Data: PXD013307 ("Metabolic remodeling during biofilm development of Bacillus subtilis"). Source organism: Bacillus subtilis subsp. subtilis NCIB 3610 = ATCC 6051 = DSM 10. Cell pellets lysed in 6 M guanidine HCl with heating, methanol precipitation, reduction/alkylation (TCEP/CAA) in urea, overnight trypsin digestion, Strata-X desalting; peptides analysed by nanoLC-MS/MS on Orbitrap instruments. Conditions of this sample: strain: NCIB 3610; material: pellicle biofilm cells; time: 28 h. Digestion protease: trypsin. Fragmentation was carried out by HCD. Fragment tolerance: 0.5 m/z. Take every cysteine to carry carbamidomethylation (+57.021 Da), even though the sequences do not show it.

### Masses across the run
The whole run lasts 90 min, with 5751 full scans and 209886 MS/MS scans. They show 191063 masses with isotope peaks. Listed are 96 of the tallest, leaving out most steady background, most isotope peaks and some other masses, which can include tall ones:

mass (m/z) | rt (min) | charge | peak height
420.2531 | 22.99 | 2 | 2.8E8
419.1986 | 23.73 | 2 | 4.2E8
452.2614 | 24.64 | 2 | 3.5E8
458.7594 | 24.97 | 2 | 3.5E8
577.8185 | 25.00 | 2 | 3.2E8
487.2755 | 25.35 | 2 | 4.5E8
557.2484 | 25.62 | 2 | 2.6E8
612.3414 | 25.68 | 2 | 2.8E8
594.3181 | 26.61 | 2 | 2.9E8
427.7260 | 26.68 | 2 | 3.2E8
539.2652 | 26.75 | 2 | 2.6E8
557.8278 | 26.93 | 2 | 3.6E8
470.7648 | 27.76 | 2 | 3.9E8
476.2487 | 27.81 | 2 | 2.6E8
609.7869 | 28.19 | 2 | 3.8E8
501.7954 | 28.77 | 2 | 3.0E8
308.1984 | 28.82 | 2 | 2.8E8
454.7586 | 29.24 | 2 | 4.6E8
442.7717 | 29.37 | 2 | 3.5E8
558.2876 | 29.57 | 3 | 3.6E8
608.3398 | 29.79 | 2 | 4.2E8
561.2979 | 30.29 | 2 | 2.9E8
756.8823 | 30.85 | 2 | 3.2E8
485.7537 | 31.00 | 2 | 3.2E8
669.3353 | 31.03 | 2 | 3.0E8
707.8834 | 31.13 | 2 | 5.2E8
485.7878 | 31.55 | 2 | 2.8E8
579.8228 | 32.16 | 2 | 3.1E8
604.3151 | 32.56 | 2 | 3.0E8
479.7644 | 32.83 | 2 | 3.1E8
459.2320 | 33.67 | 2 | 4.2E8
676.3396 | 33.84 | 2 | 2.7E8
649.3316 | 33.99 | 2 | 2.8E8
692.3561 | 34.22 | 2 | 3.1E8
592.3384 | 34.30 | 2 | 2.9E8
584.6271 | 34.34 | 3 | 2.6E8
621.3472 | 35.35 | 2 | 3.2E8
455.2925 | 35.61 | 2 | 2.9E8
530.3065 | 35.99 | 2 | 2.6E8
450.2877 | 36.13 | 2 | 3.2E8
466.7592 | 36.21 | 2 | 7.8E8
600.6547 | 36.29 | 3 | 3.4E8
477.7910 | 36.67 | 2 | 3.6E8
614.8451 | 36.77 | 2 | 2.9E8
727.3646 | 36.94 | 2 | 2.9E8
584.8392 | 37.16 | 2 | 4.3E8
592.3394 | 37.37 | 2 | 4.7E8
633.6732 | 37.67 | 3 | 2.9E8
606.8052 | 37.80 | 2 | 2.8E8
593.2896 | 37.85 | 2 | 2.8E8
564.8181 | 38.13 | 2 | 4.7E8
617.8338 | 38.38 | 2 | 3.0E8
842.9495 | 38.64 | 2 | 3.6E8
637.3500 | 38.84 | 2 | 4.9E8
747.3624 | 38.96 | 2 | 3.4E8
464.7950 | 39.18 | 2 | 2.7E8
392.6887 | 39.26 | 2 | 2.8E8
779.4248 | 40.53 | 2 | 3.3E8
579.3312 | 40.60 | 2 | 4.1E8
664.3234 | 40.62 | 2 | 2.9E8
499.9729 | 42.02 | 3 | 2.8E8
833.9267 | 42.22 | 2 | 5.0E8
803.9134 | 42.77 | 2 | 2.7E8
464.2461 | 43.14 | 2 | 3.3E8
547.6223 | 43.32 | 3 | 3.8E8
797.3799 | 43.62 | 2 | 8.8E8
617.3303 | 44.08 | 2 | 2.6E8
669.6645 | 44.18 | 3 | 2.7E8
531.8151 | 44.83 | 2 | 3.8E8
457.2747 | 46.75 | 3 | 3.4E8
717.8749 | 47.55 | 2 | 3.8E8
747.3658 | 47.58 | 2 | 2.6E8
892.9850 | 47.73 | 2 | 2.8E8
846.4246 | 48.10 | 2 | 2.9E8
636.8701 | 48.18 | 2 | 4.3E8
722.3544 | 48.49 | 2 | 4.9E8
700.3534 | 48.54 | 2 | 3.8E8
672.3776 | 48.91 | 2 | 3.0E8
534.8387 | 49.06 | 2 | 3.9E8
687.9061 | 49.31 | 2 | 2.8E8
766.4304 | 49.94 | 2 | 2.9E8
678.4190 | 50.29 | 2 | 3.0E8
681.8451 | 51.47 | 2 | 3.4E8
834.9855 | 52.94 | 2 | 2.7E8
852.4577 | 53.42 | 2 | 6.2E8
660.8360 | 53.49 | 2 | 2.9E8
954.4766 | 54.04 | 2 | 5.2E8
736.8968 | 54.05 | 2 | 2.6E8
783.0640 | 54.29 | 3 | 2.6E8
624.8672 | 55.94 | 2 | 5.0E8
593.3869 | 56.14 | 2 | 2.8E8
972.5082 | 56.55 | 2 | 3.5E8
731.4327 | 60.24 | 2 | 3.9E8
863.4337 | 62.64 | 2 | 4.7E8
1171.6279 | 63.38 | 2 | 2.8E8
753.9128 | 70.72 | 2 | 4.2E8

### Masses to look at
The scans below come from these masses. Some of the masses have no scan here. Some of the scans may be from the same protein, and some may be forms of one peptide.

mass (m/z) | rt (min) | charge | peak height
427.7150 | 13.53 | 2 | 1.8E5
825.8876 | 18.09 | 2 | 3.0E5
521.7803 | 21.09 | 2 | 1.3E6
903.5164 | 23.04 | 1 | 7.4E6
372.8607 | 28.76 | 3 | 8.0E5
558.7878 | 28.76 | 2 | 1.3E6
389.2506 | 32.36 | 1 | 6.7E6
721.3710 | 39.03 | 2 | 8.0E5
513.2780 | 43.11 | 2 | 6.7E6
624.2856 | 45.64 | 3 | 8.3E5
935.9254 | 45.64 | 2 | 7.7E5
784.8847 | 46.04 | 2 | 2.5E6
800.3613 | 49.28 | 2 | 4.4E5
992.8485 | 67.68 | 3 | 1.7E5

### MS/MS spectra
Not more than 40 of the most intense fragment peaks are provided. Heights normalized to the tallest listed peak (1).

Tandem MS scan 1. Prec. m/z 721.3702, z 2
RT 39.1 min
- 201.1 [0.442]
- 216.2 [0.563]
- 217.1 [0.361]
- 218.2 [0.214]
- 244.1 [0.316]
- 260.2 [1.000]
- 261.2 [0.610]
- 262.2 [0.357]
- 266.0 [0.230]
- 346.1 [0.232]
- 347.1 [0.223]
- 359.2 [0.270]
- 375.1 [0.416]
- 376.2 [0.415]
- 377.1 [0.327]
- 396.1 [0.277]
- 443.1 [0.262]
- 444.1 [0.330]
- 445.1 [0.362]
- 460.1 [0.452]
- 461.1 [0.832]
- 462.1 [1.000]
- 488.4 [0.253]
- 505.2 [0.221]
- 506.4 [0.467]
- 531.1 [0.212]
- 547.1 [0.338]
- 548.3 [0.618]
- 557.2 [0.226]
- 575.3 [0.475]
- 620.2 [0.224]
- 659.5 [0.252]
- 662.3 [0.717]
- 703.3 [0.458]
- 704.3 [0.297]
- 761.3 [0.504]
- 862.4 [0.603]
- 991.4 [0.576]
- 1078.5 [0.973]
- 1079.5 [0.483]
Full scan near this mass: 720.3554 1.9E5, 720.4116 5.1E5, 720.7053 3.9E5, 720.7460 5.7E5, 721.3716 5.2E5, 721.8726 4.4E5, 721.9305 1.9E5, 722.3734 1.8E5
Hits:
1. SLYSETVNPYIR [very strong]
Protein: Polyketide synthase PksN (pksN, O31782)
Matched peaks:
- b2, 201.1
- b3-18, 346.1
- y4, 548.3
- y5, 662.3
- y6, 761.3
- y7, 862.4
- y8, 991.4
- y9, 1078.5
- y9+i, 1079.5

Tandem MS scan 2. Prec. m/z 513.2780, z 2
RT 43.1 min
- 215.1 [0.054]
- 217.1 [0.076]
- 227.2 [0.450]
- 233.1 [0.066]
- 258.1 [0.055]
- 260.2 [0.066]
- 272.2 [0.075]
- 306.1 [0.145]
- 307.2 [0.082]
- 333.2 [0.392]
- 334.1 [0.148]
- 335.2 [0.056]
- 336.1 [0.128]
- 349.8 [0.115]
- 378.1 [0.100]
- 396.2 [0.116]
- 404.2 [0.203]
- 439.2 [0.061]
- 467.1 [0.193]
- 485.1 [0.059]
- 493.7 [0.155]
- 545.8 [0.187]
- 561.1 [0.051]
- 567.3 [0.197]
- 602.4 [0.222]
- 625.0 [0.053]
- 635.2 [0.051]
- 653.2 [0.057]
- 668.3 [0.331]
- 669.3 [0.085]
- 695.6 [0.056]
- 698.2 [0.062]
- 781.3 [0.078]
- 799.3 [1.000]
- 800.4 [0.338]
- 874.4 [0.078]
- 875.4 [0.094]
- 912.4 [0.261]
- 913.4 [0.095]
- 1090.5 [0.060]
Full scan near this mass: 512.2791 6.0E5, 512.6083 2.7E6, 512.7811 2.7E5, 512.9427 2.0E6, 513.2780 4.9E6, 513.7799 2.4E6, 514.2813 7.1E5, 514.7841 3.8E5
Hits:
1. LLMTYAWK [very strong]
Protein: Polyketide synthase PksN (pksN, O31782)
Matched peaks:
- b2, 227.2
- y2, 333.2
- y3, 404.2
- y4, 567.3
- y5, 668.3
- y5+i, 669.3
- y6-18, 781.3
- y6, 799.3
- y6+i, 800.4
- y7, 912.4
- y7+i, 913.4

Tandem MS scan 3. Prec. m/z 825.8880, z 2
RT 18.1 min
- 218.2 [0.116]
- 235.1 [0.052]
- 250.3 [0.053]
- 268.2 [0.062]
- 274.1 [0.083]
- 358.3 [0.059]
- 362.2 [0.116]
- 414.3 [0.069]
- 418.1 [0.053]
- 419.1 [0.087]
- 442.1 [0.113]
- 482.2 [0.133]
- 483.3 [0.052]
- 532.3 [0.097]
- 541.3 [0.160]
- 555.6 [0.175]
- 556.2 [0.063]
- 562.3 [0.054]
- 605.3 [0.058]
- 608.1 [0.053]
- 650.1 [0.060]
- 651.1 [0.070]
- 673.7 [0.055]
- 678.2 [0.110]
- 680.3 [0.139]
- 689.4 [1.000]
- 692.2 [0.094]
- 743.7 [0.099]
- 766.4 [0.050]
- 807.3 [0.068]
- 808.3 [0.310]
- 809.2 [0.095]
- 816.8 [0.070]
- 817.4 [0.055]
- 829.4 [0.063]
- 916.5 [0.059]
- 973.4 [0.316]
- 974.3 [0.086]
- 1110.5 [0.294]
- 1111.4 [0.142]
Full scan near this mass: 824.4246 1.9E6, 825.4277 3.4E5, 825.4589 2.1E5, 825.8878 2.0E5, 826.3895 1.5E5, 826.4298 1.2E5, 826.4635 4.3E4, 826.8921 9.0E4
Hits:
1. TGDPAVHGSHCGLGSAK [very strong]
Protein: Polyketide synthase PksN (pksN, O31782)
Matched peaks:
- y2, 218.2
- b3, 274.1
- y4, 362.2
- b5, 442.1
- y6, 532.3
- b6, 541.3
- y11^2, 555.6
- y12^2, 605.3
- b7, 678.2
- y14-18^2, 680.3
- y14^2, 689.4
- y7, 692.2
- y16-18^2, 766.4
- precursor-18^2, 816.8
- y8, 829.4
- y9, 916.5
- y10, 973.4
- y10+i, 974.3
- y11, 1110.5
- y11+i, 1111.4

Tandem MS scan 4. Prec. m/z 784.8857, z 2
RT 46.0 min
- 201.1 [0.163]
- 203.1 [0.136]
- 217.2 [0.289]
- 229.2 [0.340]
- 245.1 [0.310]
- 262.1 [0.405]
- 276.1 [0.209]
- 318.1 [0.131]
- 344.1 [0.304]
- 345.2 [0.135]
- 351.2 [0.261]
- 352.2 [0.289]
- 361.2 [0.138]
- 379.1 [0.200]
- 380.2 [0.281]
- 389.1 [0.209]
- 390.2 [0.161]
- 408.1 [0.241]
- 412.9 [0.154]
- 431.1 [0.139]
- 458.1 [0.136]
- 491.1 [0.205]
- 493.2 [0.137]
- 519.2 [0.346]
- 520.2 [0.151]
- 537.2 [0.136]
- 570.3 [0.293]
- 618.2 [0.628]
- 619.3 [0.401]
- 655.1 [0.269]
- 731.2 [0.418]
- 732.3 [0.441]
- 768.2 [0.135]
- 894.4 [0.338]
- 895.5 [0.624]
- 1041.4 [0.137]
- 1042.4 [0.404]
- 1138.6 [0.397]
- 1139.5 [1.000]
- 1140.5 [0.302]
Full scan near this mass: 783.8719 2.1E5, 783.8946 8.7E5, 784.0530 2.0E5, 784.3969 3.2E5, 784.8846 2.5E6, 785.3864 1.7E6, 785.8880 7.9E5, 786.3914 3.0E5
Hits:
1. LDDSPFYIVQESR [very strong]
Protein: Polyketide synthase PksN (pksN, O31782)
Matched peaks:
- a2, 201.1
- b2, 229.2
- y2, 262.1
- b3, 344.1
- b4, 431.1
- y4, 519.2
- y4+i, 520.2
- y9^2, 570.3
- y5, 618.2
- y6, 731.2
- y7, 894.4
- y8, 1041.4
- y9, 1138.6

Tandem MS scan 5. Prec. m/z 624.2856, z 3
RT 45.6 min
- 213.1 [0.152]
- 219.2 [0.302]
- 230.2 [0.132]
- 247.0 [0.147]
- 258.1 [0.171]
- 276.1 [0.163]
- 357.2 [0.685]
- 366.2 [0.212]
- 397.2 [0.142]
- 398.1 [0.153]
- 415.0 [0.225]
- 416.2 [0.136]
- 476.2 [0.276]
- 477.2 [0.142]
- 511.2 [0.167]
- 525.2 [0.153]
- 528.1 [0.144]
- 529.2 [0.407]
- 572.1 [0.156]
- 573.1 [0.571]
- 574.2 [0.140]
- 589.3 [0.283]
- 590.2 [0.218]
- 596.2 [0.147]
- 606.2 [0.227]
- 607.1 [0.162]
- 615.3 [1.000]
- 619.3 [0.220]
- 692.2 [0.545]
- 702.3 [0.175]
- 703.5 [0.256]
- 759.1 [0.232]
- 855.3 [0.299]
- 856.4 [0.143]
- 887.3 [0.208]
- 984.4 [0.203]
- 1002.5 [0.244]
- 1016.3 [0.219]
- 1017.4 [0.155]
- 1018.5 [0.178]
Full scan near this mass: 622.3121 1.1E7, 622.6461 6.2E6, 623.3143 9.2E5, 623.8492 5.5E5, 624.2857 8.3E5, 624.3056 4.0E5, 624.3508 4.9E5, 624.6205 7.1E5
Hits:
1. DRWDWQEYYGDPLK [very strong]
Protein: Polyketide synthase PksN (pksN, O31782)
Matched peaks:
- y3, 357.2
- y5-18, 511.2
- y5, 529.2
- b4, 573.1
- b4+i, 574.2
- y6, 692.2
- b5, 759.1
- y7, 855.3
- y7+i, 856.4
- b6, 887.3
- y8, 984.4
- b7, 1016.3
- b7+i, 1017.4

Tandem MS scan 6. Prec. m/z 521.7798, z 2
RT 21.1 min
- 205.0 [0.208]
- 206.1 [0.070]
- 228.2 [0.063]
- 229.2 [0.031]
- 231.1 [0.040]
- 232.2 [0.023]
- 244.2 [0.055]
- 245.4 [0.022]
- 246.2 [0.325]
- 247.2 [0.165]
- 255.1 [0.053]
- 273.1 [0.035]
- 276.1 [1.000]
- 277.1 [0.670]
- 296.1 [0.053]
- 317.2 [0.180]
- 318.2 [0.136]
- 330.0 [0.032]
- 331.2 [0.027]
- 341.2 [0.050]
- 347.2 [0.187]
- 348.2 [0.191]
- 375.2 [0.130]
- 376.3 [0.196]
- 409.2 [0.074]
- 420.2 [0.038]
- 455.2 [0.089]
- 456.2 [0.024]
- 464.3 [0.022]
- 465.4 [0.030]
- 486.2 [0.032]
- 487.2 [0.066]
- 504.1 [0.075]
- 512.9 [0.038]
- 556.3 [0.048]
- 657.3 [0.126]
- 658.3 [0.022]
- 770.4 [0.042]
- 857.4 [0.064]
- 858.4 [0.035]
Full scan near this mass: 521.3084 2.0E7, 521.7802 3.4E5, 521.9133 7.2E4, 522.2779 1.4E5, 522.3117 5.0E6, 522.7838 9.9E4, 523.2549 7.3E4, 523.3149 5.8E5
Hits:
1. ANSLTTPNPK [strong]
Protein: Polyketide synthase PksN (pksN, O31782)
Matched peaks:
- y2, 244.2
- b3-18, 255.1
- b3, 273.1
- y3-17, 341.2
- y4, 455.2
- y4+i, 456.2
- y9^2, 486.2
- b5, 487.2
- y5, 556.3
- y6, 657.3
- y6+i, 658.3
- y7, 770.4
- y8, 857.4
- y8+i, 858.4

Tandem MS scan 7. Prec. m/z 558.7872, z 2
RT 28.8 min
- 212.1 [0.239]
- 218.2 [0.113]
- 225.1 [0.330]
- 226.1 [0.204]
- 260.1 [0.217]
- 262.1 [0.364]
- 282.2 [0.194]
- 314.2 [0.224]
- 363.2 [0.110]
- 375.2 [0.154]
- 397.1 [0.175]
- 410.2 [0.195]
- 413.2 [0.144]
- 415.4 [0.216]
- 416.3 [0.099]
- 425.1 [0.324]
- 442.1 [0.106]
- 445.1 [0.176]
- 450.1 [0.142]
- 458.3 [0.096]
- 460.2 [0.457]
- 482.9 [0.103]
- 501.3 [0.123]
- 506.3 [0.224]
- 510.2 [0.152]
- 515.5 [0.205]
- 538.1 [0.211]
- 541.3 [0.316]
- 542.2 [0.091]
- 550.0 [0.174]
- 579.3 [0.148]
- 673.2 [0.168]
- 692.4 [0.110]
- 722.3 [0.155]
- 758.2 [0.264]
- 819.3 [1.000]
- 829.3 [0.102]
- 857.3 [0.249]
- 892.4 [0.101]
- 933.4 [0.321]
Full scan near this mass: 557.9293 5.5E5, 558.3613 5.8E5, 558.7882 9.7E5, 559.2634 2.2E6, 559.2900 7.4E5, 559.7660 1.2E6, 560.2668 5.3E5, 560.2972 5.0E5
Hits:
1. DGDHIYGVIK [very strong]
Protein: Polyketide synthase PksN (pksN, O31782) (or a close relative)
Matched peaks:
- y2, 260.1
- a4, 397.1
- y7^2, 415.4
- b4, 425.1
- y9^2, 501.3
- a5, 510.2
- b5, 538.1
- y5, 579.3
- a6, 673.2
- y6, 692.4
- b7, 758.2
- y7 or a8, 829.3
- b8, 857.3

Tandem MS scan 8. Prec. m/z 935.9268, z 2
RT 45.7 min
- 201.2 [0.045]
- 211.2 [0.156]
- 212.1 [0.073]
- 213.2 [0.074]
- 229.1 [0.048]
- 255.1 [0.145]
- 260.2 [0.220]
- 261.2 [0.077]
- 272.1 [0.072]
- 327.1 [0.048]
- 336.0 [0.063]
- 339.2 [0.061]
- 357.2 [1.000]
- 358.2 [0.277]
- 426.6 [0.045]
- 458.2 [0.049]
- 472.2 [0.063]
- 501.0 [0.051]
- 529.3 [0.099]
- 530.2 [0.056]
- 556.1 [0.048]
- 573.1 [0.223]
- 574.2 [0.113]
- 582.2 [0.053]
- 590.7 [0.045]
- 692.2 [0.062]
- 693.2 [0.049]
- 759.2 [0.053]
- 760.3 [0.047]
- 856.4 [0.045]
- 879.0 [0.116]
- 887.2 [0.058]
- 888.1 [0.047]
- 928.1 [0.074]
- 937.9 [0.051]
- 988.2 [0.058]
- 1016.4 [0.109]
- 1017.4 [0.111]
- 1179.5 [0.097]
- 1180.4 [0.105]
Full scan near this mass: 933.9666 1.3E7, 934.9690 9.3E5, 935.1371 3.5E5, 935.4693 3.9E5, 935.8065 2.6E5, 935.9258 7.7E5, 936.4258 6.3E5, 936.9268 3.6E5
The same neutral mass as scan 5, at another charge and at about the same time. The peaks in common include scan 5's b4, b5, b6, b7, y3, y5 and y6.
Hits:
1. DRWDWQEYYGDPLK [very strong]
Protein: Polyketide synthase PksN (pksN, O31782)
Matched peaks:
- b2-17, 255.1
- y2, 260.2
- b2, 272.1
- y3-18, 339.2
- y3, 357.2
- y3+i, 358.2
- b3, 458.2
- y4, 472.2
- y5, 529.3
- b4-17, 556.1
- b4, 573.1
- b4+i, 574.2
- y6, 692.2
- b5, 759.2
- b6, 887.2
- b7, 1016.4
- b8, 1179.5

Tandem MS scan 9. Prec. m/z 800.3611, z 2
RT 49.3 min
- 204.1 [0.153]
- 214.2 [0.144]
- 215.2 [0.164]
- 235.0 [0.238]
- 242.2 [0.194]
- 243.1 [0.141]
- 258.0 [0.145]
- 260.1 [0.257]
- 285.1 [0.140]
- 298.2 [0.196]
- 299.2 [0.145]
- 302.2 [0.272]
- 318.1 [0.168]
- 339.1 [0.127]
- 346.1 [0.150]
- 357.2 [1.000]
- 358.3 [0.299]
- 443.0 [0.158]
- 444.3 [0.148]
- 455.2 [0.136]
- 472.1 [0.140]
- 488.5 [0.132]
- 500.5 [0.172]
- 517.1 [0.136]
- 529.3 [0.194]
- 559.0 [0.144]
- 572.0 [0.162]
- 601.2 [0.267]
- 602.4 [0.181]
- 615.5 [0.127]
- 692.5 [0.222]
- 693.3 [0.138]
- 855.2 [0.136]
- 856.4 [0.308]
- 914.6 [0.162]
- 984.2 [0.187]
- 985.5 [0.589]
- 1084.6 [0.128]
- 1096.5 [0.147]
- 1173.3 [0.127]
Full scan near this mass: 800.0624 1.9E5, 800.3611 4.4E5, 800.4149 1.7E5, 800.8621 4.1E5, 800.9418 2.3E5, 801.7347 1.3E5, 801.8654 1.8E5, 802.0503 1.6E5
Relative to scan 5, the neutral mass is about 271.13 Da lighter. Shared peaks include scan 5's y3, y5, y6, y7 and y8. Moved by the same mass: scan 5's b4 to 302.2 (b2 here).
Hits:
1. WDWQEYYGDPLK [very strong]
Protein: Polyketide synthase PksN (pksN, O31782)
Matched peaks:
- y2-18, 242.2
- y2, 260.1
- b2, 302.2
- y3-18, 339.1
- y3, 357.2
- y3+i, 358.3
- y4-17, 455.2
- y4, 472.1
- y5, 529.3
- y6, 692.5
- y7, 855.2
- y8, 984.2

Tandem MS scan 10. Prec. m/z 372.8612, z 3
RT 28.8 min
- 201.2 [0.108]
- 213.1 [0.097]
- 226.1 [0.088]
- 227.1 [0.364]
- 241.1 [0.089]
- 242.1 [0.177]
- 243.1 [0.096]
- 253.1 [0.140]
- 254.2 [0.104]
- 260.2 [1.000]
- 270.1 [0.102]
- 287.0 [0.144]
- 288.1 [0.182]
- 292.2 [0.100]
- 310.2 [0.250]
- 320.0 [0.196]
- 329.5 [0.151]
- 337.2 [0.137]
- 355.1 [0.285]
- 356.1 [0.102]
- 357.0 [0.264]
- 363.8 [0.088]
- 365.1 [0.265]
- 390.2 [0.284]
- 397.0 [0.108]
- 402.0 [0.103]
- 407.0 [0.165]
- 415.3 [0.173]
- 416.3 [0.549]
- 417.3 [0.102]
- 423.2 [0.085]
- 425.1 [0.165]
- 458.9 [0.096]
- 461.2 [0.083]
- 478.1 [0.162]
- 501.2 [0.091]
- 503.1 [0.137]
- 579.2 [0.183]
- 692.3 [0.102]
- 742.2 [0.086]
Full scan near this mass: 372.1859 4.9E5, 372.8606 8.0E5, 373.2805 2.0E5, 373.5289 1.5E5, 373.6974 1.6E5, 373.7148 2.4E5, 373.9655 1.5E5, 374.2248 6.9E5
The same neutral mass as scan 7, in a different charge state and at about the same time. Recurring here: scan 7's b4, y2, y5, y7^2 and y9^2.
Hits:
1. DGDHIYGVIK [very strong]
Protein: Polyketide synthase PksN (pksN, O31782) (or a close relative)
Matched peaks:
- b4^2, 213.1
- y2-18, 242.1
- y2, 260.2
- b5^2 or b3-18, 270.1
- b3, 288.1
- y7^2, 415.3
- y4, 416.3
- y4+i, 417.3
- b4, 425.1
- y9^2, 501.2
- y5, 579.2

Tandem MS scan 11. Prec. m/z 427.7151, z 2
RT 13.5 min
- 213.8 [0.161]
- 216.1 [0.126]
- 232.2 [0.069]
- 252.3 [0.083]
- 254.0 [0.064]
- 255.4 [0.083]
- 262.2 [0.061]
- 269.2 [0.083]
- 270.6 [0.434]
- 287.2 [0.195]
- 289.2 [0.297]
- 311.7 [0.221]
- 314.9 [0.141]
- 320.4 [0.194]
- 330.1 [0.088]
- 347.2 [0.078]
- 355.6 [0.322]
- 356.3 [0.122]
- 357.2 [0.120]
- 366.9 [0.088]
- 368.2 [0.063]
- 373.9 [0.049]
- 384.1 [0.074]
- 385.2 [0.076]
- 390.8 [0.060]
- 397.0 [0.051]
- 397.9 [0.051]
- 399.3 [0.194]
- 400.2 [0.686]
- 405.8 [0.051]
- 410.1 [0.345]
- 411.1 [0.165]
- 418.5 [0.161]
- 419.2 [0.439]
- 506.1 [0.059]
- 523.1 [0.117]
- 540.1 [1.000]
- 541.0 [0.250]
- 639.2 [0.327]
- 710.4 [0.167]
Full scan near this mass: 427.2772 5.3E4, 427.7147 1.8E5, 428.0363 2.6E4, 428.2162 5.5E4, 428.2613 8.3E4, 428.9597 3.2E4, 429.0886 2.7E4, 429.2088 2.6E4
Hits:
1. GSAVNHGGR [very strong]
Protein: Polyketide synthase PksN (pksN, O31782)
Matched peaks:
- y4^2, 213.8
- b3, 216.1
- y2, 232.2
- y5^2, 270.6
- y3, 289.2
- y6^2, 320.4
- y7^2, 355.6
- y8^2, 399.3
- y5, 540.1
- y5+i, 541.0
- y6, 639.2
- y7, 710.4

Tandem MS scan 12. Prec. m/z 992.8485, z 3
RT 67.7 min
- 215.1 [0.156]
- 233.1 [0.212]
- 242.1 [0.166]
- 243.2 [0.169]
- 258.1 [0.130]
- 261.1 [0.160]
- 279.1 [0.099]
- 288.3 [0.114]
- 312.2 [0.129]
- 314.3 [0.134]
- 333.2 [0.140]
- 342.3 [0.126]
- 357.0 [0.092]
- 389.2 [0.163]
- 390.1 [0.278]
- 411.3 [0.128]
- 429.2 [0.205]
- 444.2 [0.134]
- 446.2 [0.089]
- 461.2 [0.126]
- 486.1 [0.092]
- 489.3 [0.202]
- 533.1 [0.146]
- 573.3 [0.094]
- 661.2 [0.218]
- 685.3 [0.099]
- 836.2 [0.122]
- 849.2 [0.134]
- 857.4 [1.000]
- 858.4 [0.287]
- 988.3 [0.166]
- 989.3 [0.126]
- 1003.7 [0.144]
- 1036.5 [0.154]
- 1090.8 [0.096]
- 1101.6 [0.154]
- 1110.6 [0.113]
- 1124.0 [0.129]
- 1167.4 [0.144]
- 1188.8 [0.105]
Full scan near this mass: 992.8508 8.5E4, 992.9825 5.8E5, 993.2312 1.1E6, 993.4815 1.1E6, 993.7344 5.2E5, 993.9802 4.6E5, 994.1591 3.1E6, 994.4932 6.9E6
Hits: unknown

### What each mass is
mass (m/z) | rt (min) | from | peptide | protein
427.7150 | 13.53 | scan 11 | GSAVNHGGR | pksN
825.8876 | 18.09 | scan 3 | TGDPAVHGSHCGLGSAK | pksN
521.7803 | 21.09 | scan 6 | ANSLTTPNPK | pksN
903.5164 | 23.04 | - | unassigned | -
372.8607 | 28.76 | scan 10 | DGDHIYGVIK | pksN (or a close relative)
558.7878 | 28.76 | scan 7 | DGDHIYGVIK | pksN (or a close relative)
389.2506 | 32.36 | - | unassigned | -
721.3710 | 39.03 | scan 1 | SLYSETVNPYIR | pksN
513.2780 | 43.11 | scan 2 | LLMTYAWK | pksN
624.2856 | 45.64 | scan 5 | DRWDWQEYYGDPLK | pksN
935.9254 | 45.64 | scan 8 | DRWDWQEYYGDPLK | pksN
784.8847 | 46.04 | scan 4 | LDDSPFYIVQESR | pksN
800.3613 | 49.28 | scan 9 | WDWQEYYGDPLK | pksN
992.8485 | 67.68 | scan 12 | unassigned | -

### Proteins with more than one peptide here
- Scans 1, 2, 3, 4, 5, 6, 7, 8, 9, 10 and 11: 9 peptides of Polyketide synthase PksN (pksN, O31782). These scans cover residues 4114-4127, 4167-4174, 4326-4354, 4406-4422 and 4452-4476 of its 5488 residues. 1 of the peptides could also come from a close relative.